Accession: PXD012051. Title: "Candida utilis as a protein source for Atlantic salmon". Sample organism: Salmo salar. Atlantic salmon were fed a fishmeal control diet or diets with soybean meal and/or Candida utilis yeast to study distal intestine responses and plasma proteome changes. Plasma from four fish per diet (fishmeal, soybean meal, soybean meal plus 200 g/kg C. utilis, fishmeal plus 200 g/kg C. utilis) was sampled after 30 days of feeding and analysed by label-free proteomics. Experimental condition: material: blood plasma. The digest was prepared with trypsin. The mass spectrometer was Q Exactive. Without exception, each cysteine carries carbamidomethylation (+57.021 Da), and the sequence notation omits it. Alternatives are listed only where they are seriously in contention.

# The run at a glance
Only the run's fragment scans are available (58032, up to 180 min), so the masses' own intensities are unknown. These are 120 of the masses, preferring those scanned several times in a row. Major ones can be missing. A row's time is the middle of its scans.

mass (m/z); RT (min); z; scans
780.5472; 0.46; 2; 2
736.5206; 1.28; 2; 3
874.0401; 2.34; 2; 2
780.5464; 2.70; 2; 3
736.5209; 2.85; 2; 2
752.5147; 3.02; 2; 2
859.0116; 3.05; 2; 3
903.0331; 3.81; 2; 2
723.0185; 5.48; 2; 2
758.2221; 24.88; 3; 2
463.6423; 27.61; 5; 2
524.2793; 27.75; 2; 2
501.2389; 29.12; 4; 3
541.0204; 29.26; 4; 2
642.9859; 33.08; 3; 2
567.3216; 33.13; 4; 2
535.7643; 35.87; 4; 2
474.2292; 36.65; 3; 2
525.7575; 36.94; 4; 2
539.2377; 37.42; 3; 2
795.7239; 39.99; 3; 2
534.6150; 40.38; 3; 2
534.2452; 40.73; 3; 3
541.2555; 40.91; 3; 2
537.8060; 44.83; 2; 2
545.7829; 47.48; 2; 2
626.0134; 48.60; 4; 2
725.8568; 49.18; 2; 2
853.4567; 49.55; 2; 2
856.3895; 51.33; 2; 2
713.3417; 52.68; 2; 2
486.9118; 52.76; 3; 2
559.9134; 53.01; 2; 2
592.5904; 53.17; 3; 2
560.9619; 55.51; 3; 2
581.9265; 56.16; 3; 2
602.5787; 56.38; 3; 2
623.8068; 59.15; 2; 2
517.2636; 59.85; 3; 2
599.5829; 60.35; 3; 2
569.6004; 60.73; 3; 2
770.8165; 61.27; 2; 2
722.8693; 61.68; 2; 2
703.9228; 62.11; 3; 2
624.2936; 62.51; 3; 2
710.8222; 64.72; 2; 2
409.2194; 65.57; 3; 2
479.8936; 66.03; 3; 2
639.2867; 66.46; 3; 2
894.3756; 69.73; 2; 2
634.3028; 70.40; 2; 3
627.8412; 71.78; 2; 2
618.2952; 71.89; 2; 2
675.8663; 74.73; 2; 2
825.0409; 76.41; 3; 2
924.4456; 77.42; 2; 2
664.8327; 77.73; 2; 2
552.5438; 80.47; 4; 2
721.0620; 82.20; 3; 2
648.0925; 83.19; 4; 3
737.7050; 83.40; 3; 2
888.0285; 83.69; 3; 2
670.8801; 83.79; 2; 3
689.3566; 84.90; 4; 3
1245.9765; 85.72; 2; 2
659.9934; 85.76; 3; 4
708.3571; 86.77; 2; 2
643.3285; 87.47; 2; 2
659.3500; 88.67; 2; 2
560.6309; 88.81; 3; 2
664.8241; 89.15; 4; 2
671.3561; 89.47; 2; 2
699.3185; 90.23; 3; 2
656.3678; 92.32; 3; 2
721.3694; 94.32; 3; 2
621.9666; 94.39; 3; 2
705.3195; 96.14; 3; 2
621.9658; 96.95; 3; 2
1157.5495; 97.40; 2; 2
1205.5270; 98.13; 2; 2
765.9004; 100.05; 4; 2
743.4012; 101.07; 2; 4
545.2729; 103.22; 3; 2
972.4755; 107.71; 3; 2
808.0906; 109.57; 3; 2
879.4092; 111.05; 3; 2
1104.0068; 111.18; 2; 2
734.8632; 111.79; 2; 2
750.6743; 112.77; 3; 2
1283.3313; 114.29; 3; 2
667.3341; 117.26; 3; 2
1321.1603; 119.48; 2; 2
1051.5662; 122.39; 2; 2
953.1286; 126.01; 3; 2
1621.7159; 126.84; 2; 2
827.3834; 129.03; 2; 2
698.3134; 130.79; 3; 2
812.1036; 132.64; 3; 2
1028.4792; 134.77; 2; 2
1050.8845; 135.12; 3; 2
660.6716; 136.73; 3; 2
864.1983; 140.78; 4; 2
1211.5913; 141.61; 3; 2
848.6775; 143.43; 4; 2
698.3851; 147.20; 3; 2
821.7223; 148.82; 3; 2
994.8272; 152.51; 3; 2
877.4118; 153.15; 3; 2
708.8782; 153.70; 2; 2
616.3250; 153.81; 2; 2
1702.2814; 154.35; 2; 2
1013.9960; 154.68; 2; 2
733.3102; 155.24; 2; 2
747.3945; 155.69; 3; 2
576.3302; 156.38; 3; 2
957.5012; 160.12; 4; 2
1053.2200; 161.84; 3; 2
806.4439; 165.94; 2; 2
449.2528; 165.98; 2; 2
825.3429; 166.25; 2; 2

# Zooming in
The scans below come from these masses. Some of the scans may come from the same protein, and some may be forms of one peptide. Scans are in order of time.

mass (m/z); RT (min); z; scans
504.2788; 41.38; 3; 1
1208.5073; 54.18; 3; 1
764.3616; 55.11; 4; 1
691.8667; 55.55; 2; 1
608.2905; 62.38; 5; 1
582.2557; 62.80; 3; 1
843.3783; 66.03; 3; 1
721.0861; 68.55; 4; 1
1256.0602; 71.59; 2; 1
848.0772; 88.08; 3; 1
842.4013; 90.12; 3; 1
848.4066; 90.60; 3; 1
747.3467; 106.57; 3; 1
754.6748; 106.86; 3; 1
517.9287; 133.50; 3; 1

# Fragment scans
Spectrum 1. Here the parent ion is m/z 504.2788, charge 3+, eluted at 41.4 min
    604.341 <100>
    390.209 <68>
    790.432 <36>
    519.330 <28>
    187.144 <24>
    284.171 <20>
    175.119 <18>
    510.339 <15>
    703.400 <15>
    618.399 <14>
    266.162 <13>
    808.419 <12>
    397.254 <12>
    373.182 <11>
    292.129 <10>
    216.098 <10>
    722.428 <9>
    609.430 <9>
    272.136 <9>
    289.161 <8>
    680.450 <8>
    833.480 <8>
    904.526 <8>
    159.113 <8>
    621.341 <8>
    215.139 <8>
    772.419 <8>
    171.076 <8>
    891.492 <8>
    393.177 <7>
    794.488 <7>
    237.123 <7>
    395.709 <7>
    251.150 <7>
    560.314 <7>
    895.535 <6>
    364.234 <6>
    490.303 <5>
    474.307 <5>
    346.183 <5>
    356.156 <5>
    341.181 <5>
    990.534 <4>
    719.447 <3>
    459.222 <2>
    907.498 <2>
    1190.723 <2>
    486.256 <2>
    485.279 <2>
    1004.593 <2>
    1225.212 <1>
Ranking:
1. KTYQVTSVTITNR [confident, 99%]
From: Uncharacterized protein isoform X1 (LOC106605344, A0A1S3RWS0)
Identified fragments: 175.119 -> y1, 187.144 -> internal TI-CO, 215.139 -> internal TI, 216.098 -> internal TN, 272.136 -> y2-NH3, 289.161 -> y2, 292.129 -> internal YQ, 373.182 -> y3-NH3, 390.209 -> y3, 393.177 -> internal TYQ, 395.709 -> b7-H2O++, 485.279 -> y4-H2O, 604.341 -> y5, 703.400 -> y6, 790.432 -> y7, 808.419 -> b7, 891.492 -> y8, 907.498 -> b8, 990.534 -> b9-H2O

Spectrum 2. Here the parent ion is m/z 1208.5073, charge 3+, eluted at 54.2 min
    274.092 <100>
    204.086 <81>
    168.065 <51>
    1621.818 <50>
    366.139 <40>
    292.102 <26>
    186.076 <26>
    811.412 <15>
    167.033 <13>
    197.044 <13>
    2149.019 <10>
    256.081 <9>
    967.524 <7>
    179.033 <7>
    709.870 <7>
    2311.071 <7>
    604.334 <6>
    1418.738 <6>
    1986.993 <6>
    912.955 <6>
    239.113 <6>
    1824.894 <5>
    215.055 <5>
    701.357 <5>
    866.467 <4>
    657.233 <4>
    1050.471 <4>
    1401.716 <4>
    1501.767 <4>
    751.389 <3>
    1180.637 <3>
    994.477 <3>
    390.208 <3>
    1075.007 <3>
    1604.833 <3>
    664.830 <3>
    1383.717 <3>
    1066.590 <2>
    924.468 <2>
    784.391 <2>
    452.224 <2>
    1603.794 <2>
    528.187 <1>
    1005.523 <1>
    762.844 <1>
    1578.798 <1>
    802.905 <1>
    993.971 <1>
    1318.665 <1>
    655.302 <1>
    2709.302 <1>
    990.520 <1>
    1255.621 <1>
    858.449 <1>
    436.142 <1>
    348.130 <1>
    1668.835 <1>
Ranking:
1. THN(HexNAc4Hex5NeuAc2)VTYVTITNR [probable, 90%]
From: Uncharacterized protein isoform X1 (LOC106605344, A0A1S3RWS0)
Identified fragments: 168.065 -> oxonium HexNAc-2H2O, 186.076 -> oxonium HexNAc-H2O, 204.086 -> oxonium HexNAc, 239.113 -> b2, 274.092 -> oxonium NeuAc-H2O, 292.102 -> oxonium NeuAc, 366.139 -> oxonium HexHexNAc, 390.208 -> y3, 452.224 -> b4, 528.187 -> oxonium Hex2HexNAc, 604.334 -> y5, 657.233 -> oxonium HexHexNAcNeuAc, 709.870 -> Y0++, 811.412 -> Y1++, 866.467 -> y7, 912.955 -> Y2++, 967.524 -> y8, 993.971 -> Y3++, 1066.590 -> y9, 1075.007 -> Y4++, 1180.637 -> y10, 1418.738 -> Y0, 1621.818 -> Y1, 1824.894 -> Y2, 2149.019 -> Y4, 2311.071 -> Y5

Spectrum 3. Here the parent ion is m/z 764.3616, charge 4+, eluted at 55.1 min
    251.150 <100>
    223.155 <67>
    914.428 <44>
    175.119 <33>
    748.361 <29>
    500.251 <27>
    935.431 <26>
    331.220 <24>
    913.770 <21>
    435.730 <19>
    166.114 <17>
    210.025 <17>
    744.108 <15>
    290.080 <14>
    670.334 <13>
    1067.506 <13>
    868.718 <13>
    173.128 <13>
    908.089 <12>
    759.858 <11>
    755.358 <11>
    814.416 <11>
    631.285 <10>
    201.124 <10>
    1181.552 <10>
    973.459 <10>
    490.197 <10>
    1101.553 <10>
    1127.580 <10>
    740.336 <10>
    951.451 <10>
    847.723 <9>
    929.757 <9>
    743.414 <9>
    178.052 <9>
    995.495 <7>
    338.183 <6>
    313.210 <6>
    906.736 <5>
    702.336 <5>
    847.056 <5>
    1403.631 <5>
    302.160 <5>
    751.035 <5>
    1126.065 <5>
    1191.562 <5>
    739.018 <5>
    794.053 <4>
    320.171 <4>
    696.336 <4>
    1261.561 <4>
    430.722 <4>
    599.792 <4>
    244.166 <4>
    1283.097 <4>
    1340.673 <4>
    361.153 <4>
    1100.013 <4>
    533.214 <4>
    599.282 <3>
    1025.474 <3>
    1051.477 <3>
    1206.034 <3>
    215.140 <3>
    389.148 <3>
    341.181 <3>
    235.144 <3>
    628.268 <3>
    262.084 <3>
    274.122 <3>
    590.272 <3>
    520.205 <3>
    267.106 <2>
Ranking:
1. HLSLCEVEVNVGSRPDM(ox)DEHLSSDRR isolated at M+1 [probable, 90%]
From: Uncharacterized protein isoform X1 (LOC106605344, A0A1S3RWS0)
Identified fragments: 166.114 -> y2++, 173.128 -> internal LS-CO, 175.119 -> y1, 201.124 -> internal LS, 223.155 -> a2, 251.150 -> b2, 262.084 -> internal CE-CO, 274.122 -> internal LC, 290.080 -> internal CE, 313.210 -> y2-H2O, 320.171 -> b3-H2O, 331.220 -> y2, 338.183 -> b3, 361.153 -> internal SLC, 389.148 -> internal CEV, 435.730 -> y7++, 490.197 -> internal SLCE, 500.251 -> y8++, 599.282 -> y10-CH4SO++, 631.285 -> y10++, 739.018 -> y19+++, 740.336 -> b6, 759.858 -> parent-NH3++++, 1067.506 -> b9, 1181.552 -> b10, 1261.561 -> y10

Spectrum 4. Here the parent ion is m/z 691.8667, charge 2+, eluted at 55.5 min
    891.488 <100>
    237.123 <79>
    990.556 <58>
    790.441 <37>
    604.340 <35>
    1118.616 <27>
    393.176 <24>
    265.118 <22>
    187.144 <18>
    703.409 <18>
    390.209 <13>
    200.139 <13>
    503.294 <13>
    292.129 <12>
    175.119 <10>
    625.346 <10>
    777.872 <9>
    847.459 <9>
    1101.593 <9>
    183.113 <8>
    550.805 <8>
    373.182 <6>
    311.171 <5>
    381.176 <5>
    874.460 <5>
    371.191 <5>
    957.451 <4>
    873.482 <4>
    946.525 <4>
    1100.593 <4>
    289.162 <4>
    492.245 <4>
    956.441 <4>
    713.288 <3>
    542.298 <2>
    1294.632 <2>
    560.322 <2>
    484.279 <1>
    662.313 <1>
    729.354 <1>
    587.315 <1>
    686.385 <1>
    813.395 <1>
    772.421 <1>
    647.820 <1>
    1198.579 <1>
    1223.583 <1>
Relative to scan 1, the neutral mass is about 128.10 Da lighter. The peaks in common include scan 1's y1, y2, y3, y5, y6, y7 and y8.
Ranking:
1. TYQVTSVTITNR [confident, 99%]
From: Uncharacterized protein isoform X1 (LOC106605344, A0A1S3RWS0)
Identified fragments: 175.119 -> y1, 237.123 -> a2, 265.118 -> b2, 289.162 -> y2, 292.129 -> internal YQ, 373.182 -> y3-NH3, 390.209 -> y3, 393.176 -> b3, 492.245 -> b4, 503.294 -> y4, 550.805 -> y10-H2O++, 587.315 -> y5-NH3, 604.340 -> y5, 662.313 -> b6-H2O, 686.385 -> y6-NH3, 703.409 -> y6, 790.441 -> y7, 873.482 -> y8-H2O, 874.460 -> y8-NH3, 891.488 -> y8, 990.556 -> y9, 1101.593 -> y10-NH3, 1118.616 -> y10

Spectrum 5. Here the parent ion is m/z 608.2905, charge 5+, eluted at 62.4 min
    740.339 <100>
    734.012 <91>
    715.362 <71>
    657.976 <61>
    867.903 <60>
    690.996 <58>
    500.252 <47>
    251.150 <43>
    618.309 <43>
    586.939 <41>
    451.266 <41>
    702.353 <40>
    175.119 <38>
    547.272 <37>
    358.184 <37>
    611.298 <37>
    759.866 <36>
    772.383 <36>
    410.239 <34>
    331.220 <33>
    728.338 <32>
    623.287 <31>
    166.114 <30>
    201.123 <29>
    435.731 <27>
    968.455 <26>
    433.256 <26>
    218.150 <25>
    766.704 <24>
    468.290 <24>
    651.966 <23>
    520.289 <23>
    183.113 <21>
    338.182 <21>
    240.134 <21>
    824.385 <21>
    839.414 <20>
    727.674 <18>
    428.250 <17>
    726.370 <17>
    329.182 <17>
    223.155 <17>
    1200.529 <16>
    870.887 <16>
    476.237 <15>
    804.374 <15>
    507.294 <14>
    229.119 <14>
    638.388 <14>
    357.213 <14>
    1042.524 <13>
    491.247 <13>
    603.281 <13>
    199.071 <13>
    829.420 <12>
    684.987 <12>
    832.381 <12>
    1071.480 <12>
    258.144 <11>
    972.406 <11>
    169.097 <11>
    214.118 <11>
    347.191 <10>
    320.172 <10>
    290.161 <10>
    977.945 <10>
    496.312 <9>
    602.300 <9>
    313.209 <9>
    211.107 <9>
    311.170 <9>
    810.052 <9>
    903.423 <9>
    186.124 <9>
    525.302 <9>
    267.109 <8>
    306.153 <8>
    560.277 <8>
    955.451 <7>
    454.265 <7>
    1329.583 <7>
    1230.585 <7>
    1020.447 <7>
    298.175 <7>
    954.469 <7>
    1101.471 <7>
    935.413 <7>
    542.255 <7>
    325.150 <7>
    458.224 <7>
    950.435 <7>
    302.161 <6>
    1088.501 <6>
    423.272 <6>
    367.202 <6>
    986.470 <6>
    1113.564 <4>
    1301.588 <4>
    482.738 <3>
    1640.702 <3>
Ranking:
1. HLSLCEVEVNVGSRPDMDEHLSSDRR [confident, 99%]
From: Uncharacterized protein isoform X1 (LOC106605344, A0A1S3RWS0)
Identified fragments: 166.114 -> y2++, 175.119 -> y1, 223.155 -> a2, 251.150 -> b2, 306.153 -> b5++, 313.209 -> y2-H2O, 320.172 -> b3-H2O, 331.220 -> y2, 338.182 -> b3, 367.202 -> y6++, 423.272 -> a4, 433.256 -> b4-H2O, 435.731 -> y7++, 451.266 -> b4, 491.247 -> y8-H2O++, 500.252 -> y8++, 602.300 -> y5-H2O, 603.281 -> y5-NH3, 611.298 -> b5, 623.287 -> y10++, 740.339 -> b6, 766.704 -> y20+++, 839.414 -> b7, 870.887 -> y15-NH3++, 950.435 -> b8-H2O, 968.455 -> b8

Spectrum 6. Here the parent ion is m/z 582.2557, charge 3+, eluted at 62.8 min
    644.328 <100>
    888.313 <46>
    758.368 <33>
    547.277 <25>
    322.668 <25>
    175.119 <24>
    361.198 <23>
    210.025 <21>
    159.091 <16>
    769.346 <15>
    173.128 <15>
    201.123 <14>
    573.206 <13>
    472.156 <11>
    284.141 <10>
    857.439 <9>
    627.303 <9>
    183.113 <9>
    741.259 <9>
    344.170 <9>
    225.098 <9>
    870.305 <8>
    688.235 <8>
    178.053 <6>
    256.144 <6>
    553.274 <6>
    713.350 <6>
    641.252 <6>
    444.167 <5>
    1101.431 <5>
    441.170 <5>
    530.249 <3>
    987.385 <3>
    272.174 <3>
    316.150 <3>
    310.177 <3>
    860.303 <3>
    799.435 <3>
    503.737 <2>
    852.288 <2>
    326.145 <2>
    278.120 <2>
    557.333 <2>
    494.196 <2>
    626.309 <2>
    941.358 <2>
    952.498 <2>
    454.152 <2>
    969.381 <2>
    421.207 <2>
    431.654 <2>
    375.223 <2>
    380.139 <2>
Ranking:
1. SCSHTN(deam)AEVNPWWR [confident, 99%]
From: Uncharacterized protein isoform X1 (LOC106605344, A0A1S3RWS0)
Identified fragments: 159.091 -> imm. W, 175.119 -> y1, 225.098 -> internal SH, 256.144 -> internal PW-CO, 284.141 -> internal PW, 322.668 -> y4++, 326.145 -> internal SHT, 344.170 -> y2-NH3, 361.198 -> y2, 380.139 -> b7++, 441.170 -> internal SHTN(deam), 444.167 -> a4, 454.152 -> b4-H2O, 472.156 -> b4, 494.196 -> b9++, 530.249 -> y3-NH3, 547.277 -> y3, 573.206 -> b5, 627.303 -> y4-NH3, 644.328 -> y4, 688.235 -> b6, 741.259 -> b7-H2O, 758.368 -> y5, 857.439 -> y6, 870.305 -> b8-H2O, 888.313 -> b8, 969.381 -> b9-H2O, 987.385 -> b9, 1101.431 -> b10

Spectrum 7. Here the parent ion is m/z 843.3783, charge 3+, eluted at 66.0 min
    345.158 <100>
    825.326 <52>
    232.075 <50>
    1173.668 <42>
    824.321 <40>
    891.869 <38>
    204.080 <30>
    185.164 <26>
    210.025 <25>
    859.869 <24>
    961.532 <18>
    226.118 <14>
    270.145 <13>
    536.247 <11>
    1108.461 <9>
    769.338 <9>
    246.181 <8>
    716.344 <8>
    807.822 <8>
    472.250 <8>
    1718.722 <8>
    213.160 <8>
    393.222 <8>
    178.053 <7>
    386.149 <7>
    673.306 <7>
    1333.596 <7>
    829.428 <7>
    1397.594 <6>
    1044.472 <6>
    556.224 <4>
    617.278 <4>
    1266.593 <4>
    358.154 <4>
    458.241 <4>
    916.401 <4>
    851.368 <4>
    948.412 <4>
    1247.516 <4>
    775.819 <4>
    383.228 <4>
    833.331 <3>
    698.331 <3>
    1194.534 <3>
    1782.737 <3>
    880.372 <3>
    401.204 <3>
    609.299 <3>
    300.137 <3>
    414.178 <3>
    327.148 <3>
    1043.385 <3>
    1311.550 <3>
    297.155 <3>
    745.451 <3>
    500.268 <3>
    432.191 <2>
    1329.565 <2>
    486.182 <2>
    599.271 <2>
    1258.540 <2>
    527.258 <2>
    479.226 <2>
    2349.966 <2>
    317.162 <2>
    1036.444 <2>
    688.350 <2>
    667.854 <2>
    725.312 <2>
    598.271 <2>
Ranking:
1. CALISSIPAGCSTTFQCHGM(ox)QGK isolated at M+1 [confident, 99%]
From: Uncharacterized protein isoform X1 (LOC106605344, A0A1S3RWS0)
Identified fragments: 204.080 -> a2, 226.118 -> internal PAG, 232.075 -> b2, 317.162 -> a3, 327.148 -> b3-H2O, 345.158 -> b3, 386.149 -> internal PAGC, 458.241 -> b4, 472.250 -> y5-CH4SO, 479.226 -> y4, 527.258 -> b5-H2O, 536.247 -> y5, 673.306 -> y6, 769.338 -> y7-CH4SO, 775.819 -> y14-CH4SO++, 807.822 -> y14++, 833.331 -> y7, 859.869 -> y16-CH4SO++, 891.869 -> y16++, 948.412 -> y17++, 1108.461 -> y9, 1333.596 -> y12-CH4SO, 1397.594 -> y12, 1718.722 -> y16-CH4SO, 1782.737 -> y16

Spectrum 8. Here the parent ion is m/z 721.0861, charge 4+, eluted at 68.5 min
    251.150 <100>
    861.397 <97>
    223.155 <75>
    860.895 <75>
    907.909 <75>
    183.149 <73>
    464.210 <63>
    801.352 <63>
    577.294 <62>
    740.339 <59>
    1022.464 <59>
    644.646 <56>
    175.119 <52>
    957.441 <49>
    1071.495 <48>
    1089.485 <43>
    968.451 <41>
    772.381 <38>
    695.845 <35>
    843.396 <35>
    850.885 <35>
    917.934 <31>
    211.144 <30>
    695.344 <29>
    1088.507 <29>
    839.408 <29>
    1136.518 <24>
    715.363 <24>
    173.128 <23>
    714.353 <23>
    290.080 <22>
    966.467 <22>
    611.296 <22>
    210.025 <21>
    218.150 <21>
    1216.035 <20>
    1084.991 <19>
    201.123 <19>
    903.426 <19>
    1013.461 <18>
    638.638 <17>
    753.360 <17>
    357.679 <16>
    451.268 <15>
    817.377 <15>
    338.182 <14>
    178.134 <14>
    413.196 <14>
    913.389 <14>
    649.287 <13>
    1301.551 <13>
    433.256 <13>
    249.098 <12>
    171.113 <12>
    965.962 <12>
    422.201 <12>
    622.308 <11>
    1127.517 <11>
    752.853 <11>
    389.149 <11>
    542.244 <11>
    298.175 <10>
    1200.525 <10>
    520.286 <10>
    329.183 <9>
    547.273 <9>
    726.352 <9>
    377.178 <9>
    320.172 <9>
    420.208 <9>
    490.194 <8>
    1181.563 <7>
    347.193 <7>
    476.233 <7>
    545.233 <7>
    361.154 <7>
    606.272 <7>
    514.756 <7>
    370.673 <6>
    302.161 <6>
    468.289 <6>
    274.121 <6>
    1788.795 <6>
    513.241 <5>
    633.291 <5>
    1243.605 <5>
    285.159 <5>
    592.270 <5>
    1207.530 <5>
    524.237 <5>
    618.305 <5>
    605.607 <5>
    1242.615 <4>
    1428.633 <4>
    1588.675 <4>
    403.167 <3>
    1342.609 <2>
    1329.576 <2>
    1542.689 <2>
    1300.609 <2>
Against scan 5, this peptide measures about 156.10 Da lighter. Shared peaks include that scan's b2, b3, b4, b5, b6, b7, b8 and y1. Moved by the same mass, divided by the ion's charge: that scan's y7++ to 357.679 (y6++ here), y8++ to 422.201 (y7++ here), y10++ to 545.233 (y9++ here).
Ranking:
1. HLSLCEVEVNVGSRPDMDEHLSSDR [confident, 99%]
From: Uncharacterized protein isoform X1 (LOC106605344, A0A1S3RWS0)
Identified fragments: 173.128 -> internal LS-CO, 175.119 -> y1, 201.123 -> internal LS, 223.155 -> a2, 251.150 -> b2, 274.121 -> internal LC, 290.080 -> internal CE, 320.172 -> b3-H2O, 338.182 -> b3, 357.679 -> y6++, 361.154 -> internal SLC, 370.673 -> b6++, 377.178 -> y3, 389.149 -> internal CEV, 403.167 -> internal LCE, 413.196 -> y7-H2O++, 420.208 -> b7++, 422.201 -> y7++, 433.256 -> b4-H2O, 451.268 -> b4, 464.210 -> y4, 490.194 -> internal SLCE, 545.233 -> y9++, 577.294 -> y5, 605.607 -> y16+++, 611.296 -> b5, 714.353 -> y6, 740.339 -> b6, 801.352 -> y14++, 839.408 -> b7, 843.396 -> y7, 850.885 -> y15++, 907.909 -> y16++, 957.441 -> y17++, 968.451 -> b8, 1071.495 -> y19++, 1181.563 -> b10, 1207.530 -> y21-NH3++, 1216.035 -> y21++, 1301.551 -> y11

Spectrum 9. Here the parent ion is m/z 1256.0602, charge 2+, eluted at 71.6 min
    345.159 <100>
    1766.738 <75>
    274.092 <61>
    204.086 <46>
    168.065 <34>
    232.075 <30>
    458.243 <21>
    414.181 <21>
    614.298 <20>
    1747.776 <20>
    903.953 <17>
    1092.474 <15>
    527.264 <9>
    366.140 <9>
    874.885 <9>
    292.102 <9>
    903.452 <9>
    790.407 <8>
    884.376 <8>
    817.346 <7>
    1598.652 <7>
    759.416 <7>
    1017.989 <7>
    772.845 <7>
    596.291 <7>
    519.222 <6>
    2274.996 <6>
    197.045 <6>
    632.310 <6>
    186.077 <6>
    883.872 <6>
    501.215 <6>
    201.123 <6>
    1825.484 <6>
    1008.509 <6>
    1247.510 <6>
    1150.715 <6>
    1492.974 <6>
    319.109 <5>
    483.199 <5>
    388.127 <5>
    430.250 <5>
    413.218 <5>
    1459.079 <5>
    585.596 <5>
Ranking:
1. CALISSIPAGCSTTFQCHGMQGK [probable, 90%]
From: Uncharacterized protein isoform X1 (LOC106605344, A0A1S3RWS0)
Identified fragments: 201.123 -> internal IS, 232.075 -> b2, 345.159 -> b3, 430.250 -> a4, 458.243 -> b4, 527.264 -> b5-H2O, 614.298 -> b6-H2O, 632.310 -> b6, 817.346 -> y7, 883.872 -> y16++, 884.376 -> y16++ isotope, 1092.474 -> y9, 1598.652 -> y14, 1766.738 -> y16

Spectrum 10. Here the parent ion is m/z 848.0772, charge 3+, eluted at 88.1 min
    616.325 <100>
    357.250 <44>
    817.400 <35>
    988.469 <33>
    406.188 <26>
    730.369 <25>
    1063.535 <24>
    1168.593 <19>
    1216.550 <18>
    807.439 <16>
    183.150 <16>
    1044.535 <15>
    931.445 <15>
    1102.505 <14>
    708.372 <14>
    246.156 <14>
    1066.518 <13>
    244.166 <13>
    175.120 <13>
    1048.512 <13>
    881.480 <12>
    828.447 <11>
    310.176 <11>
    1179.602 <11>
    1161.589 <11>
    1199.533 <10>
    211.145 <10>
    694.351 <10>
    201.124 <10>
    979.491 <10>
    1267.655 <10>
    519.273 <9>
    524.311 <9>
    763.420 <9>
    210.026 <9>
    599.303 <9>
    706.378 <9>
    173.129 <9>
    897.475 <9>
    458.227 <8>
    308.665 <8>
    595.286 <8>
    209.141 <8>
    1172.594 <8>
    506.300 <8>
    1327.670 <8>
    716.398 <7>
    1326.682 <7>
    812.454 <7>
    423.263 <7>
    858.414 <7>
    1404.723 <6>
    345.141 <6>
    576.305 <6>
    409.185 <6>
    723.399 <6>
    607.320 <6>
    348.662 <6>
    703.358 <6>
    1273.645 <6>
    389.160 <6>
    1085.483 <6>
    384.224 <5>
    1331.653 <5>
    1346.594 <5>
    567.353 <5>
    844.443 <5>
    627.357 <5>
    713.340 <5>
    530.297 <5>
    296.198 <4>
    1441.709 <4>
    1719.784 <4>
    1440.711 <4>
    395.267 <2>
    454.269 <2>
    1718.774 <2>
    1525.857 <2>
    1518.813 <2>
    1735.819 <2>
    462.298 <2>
Ranking:
1. ISGAEIHVGDSLFNNGNSNPLCAR [confident, 98%]
From: Uncharacterized protein isoform X1 (LOC106605344, A0A1S3RWS0)
Identified fragments: 173.129 -> a2, 175.120 -> y1, 183.150 -> internal PL-CO, 201.124 -> b2, 211.145 -> internal PL, 246.156 -> y2, 308.665 -> y5++, 345.141 -> internal SGAE, 389.160 -> y3-NH3, 406.188 -> y3, 409.185 -> internal HVGD, 458.227 -> b5, 519.273 -> y4, 599.303 -> y5-NH3, 616.325 -> y5, 708.372 -> b7, 713.340 -> y6-NH3, 730.369 -> y6, 807.439 -> b8, 817.400 -> y7, 931.445 -> y8, 979.491 -> b10, 988.469 -> y9, 1048.512 -> b11-H2O, 1066.518 -> b11, 1085.483 -> y10-NH3, 1102.505 -> y10, 1161.589 -> b12-H2O, 1179.602 -> b12, 1199.533 -> y11-NH3, 1216.550 -> y11, 1326.682 -> b13, 1346.594 -> y12-NH3, 1440.711 -> b14, 1441.709 -> b14 isotope, 1718.774 -> y16-NH3, 1719.784 -> y16-NH3 isotope

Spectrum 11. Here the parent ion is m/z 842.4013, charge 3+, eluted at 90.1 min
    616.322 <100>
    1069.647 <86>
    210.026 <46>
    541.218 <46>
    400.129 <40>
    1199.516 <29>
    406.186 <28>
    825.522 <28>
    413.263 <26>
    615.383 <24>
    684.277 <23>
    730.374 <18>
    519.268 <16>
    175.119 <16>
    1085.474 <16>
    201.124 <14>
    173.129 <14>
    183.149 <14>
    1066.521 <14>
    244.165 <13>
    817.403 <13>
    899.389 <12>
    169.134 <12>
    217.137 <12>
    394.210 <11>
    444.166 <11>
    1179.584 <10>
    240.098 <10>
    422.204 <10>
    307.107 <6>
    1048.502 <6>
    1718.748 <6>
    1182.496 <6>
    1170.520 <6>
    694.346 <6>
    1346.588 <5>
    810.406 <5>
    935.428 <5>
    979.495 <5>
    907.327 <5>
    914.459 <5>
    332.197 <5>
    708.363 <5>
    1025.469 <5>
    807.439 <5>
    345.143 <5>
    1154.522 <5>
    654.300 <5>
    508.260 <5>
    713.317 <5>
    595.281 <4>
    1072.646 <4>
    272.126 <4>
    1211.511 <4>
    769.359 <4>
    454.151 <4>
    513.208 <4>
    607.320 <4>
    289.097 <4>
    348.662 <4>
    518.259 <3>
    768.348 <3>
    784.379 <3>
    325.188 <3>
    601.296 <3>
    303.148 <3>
Against scan 10, the neutral mass is about 17.03 Da lighter. Recurring here: that scan's b11, b12, y1, y3, y4, y5, y6 and y7. Moved by the same mass: that scan's y10 to 1085.474, y11 to 1199.516.
Ranking:
1. ISGAEIHVGDSLFNN(-nh3)GNSNPLCAR [possible, 55%]
2. ISGAEIHVGDSLFNNGN(-nh3)SNPLCAR [unlikely, 15%]
3. ISGAEIHVGDSLFN(-nh3)NGNSNPLCAR [unlikely, 5%]
The peaks do not settle the modification site.
From: Uncharacterized protein isoform X1 (LOC106605344, A0A1S3RWS0), if the peptide is right
Identified fragments (best match): 173.129 -> a2, 175.119 -> y1, 201.124 -> b2, 272.126 -> internal VGD, 325.188 -> internal NPL, 406.186 -> y3, 519.268 -> y4, 616.322 -> y5, 708.363 -> b7, 730.374 -> y6, 769.359 -> b15++, 807.439 -> b8, 817.403 -> y7, 979.495 -> b10, 1025.469 -> y19-H2O++, 1048.502 -> b11-H2O, 1066.521 -> b11, 1085.474 -> y10, 1154.522 -> y22-NH3++, 1179.584 -> b12, 1182.496 -> y11-NH3, 1199.516 -> y11, 1346.588 -> y12, 1718.748 -> y16

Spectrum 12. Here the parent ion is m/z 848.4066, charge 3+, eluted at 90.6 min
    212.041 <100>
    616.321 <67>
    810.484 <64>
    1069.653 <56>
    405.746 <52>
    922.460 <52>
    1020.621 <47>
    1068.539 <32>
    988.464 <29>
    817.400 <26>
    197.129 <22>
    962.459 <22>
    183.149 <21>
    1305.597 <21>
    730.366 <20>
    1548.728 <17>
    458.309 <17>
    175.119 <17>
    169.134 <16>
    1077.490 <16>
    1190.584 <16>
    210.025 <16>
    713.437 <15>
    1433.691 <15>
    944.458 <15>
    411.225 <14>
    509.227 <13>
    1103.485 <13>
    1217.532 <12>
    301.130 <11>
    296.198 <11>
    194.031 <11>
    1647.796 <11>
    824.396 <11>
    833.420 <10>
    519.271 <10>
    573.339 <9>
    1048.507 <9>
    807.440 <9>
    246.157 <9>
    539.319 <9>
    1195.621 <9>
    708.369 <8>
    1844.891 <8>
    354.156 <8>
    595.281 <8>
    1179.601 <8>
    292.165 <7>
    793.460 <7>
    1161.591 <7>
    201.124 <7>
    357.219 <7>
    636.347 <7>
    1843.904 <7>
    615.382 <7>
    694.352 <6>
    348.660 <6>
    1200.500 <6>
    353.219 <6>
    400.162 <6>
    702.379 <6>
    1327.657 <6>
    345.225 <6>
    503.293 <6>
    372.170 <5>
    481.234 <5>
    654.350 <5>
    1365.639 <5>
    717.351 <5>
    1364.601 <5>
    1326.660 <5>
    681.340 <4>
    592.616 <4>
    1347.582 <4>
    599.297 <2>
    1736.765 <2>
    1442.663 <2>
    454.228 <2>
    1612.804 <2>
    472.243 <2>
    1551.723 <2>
Against scan 10, this peptide measures about 0.99 Da heavier. The peaks in common include scan 10's b13, y1, y2, y4, y5, y6, y7 and y9. Shifted by that mass: that scan's y10 to 1103.485, y11 to 1217.532.
Ranking:
1. ISGAEIHVGDSLFNN(deam)GNSNPLCAR [confident, 98%]
From: Uncharacterized protein isoform X1 (LOC106605344, A0A1S3RWS0)
Identified fragments: 175.119 -> y1, 201.124 -> b2, 246.157 -> y2, 519.271 -> y4, 599.297 -> y5-NH3, 616.321 -> y5, 708.369 -> b7, 730.366 -> y6, 807.440 -> b8, 817.400 -> y7, 988.464 -> y9, 1048.507 -> b11-H2O, 1103.485 -> y10, 1161.591 -> b12-H2O, 1179.601 -> b12, 1200.500 -> y11-NH3, 1217.532 -> y11, 1326.660 -> b13, 1327.657 -> b13 isotope, 1347.582 -> y12-NH3, 1364.601 -> y12, 1736.765 -> y16

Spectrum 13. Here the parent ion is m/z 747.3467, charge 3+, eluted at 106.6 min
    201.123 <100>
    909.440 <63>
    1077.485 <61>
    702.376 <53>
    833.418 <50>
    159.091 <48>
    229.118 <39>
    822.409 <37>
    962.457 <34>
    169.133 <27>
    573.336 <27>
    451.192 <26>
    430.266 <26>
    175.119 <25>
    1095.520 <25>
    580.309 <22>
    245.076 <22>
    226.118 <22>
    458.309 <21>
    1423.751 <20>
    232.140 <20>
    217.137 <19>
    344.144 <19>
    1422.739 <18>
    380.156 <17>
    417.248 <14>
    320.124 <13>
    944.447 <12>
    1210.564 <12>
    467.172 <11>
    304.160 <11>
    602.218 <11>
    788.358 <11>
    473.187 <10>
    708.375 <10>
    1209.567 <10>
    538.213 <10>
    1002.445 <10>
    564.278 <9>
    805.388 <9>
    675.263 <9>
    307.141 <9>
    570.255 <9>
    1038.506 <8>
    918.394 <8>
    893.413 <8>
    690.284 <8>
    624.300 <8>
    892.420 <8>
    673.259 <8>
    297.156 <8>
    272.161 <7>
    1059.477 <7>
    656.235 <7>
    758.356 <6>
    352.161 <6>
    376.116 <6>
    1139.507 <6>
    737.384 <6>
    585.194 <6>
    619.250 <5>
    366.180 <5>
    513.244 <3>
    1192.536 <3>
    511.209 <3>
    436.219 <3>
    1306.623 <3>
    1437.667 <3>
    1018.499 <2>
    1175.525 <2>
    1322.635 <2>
Ranking:
1. FGDANNAIDLNWSNQYLER [probable, 90%]
From: Uncharacterized protein isoform X1 (LOC106605344, A0A1S3RWS0)
Identified fragments: 159.091 -> imm. W, 175.119 -> y1, 304.160 -> y2, 320.124 -> b3, 417.248 -> y3, 580.309 -> y4, 602.218 -> b6-NH3, 619.250 -> b6, 673.259 -> b7-NH3, 690.284 -> b7, 708.375 -> y5, 805.388 -> y6-NH3, 822.409 -> y6, 892.420 -> y7-NH3, 909.440 -> y7, 918.394 -> b9, 1095.520 -> y8, 1192.536 -> y9-NH3, 1209.567 -> y9, 1210.564 -> y9 isotope, 1322.635 -> y10, 1437.667 -> y11

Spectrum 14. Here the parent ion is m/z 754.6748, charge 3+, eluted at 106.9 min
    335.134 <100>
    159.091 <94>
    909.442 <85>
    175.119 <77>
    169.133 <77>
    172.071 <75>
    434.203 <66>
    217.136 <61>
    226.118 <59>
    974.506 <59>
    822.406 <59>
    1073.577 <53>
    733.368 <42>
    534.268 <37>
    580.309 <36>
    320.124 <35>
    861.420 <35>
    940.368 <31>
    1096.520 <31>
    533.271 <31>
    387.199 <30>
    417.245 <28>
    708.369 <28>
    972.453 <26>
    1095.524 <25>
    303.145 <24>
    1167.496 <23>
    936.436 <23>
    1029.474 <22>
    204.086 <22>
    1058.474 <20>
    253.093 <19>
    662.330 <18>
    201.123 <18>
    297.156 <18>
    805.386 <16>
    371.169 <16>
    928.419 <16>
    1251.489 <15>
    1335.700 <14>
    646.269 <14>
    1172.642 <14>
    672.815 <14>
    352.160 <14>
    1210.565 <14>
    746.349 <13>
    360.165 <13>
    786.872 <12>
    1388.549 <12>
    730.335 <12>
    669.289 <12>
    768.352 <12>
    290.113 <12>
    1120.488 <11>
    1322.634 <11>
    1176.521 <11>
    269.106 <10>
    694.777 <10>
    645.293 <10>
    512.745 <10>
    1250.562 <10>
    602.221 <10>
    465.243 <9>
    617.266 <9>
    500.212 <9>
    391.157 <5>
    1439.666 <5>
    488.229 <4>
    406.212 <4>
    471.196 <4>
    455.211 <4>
Against scan 13, the neutral mass is about 21.98 Da heavier. The peaks in common include scan 13's y1, y3, y4, y5, y6, y7, y8 and y10. Shifted by that mass: that scan's b9 to 940.368.
Ranking:
1. FGDANNAIDLNWSNQYLER with a sodium ion in place of a proton (+21.982 Da) (unlocalised) [probable, 90%]
From: Uncharacterized protein isoform X1 (LOC106605344, A0A1S3RWS0)
Identified fragments: 159.091 -> imm. W, 175.119 -> y1, 320.124 -> b3, 371.169 -> internal ANNA, 391.157 -> b4, 417.245 -> y3, 580.309 -> y4, 602.221 -> b6-NH3, 708.369 -> y5, 730.335 -> y11++, 786.872 -> y12++, 805.386 -> y6-NH3, 822.406 -> y6, 909.442 -> y7, 936.436 -> y15++, 940.368 -> b9, 1029.474 -> y17++, 1095.524 -> y8, 1096.520 -> y8 isotope, 1167.496 -> b11, 1322.634 -> y10

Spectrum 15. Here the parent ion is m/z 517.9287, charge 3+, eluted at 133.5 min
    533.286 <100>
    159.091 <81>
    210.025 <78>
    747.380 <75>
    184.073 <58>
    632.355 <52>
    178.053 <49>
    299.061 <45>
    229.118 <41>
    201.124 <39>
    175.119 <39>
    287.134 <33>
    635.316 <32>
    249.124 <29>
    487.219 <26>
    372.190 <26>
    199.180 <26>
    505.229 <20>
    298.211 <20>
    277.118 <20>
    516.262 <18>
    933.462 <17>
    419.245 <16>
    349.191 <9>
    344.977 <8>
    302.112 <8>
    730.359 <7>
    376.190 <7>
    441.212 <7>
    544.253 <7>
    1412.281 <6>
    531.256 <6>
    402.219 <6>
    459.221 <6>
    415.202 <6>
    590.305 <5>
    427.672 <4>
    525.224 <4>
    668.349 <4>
Ranking:
1. EFLDIWDVNMLR isolated at M+1 [confident, 99%]
From: protein-glutamine gamma-glutamyltransferase (F13A, C0H9Z9)
Identified fragments: 159.091 -> imm. W, 175.119 -> y1, 201.124 -> internal LD-CO, 229.118 -> internal LD, 249.124 -> a2, 277.118 -> b2, 302.112 -> internal WD, 372.190 -> b3-H2O, 376.190 -> internal FLD, 402.219 -> y3-NH3, 419.245 -> y3, 487.219 -> b4-H2O, 505.229 -> b4, 516.262 -> y4-NH3, 533.286 -> y4, 632.355 -> y5, 730.359 -> y6-NH3, 747.380 -> y6, 933.462 -> y7

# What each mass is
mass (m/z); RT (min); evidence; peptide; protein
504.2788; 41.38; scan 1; KTYQVTSVTITNR; Uncharacterized protein isoform X1 (A0A1S3RWS0)
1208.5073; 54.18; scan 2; THN(HexNAc4Hex5NeuAc2)VTYVTITNR; Uncharacterized protein isoform X1 (A0A1S3RWS0)
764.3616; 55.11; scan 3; HLSLCEVEVNVGSRPDM(ox)DEHLSSDRR isolated at M+1; Uncharacterized protein isoform X1 (A0A1S3RWS0)
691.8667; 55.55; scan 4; TYQVTSVTITNR; Uncharacterized protein isoform X1 (A0A1S3RWS0)
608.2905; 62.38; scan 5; HLSLCEVEVNVGSRPDMDEHLSSDRR; Uncharacterized protein isoform X1 (A0A1S3RWS0)
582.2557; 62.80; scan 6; SCSHTN(deam)AEVNPWWR; Uncharacterized protein isoform X1 (A0A1S3RWS0)
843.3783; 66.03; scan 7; CALISSIPAGCSTTFQCHGM(ox)QGK isolated at M+1; Uncharacterized protein isoform X1 (A0A1S3RWS0)
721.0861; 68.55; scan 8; HLSLCEVEVNVGSRPDMDEHLSSDR; Uncharacterized protein isoform X1 (A0A1S3RWS0)
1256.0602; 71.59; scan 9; CALISSIPAGCSTTFQCHGMQGK; Uncharacterized protein isoform X1 (A0A1S3RWS0)
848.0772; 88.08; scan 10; ISGAEIHVGDSLFNNGNSNPLCAR; Uncharacterized protein isoform X1 (A0A1S3RWS0)
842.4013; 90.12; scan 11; ISGAEIHVGDSLFNN(-nh3)GNSNPLCAR (uncertain); Uncharacterized protein isoform X1 (A0A1S3RWS0), if the peptide is right
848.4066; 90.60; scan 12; ISGAEIHVGDSLFNN(deam)GNSNPLCAR; Uncharacterized protein isoform X1 (A0A1S3RWS0)
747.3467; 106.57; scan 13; FGDANNAIDLNWSNQYLER; Uncharacterized protein isoform X1 (A0A1S3RWS0)
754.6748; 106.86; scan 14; FGDANNAIDLNWSNQYLER plus a sodium ion in place of a proton (+21.982 Da), site not determined; Uncharacterized protein isoform X1 (A0A1S3RWS0)
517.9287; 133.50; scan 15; EFLDIWDVNMLR isolated at M+1; F13A

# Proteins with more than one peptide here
- Scans 1, 2, 3, 4, 5, 6, 7, 8, 9, 10, 12, 13 and 14: 9 peptides of Uncharacterized protein isoform X1 (LOC106605344, A0A1S3RWS0). These scans cover residues 77-89, 117-139, 314-339, 376-408, 414-425 and 433-456 of its 530 residues. Scan 11 may belong here too.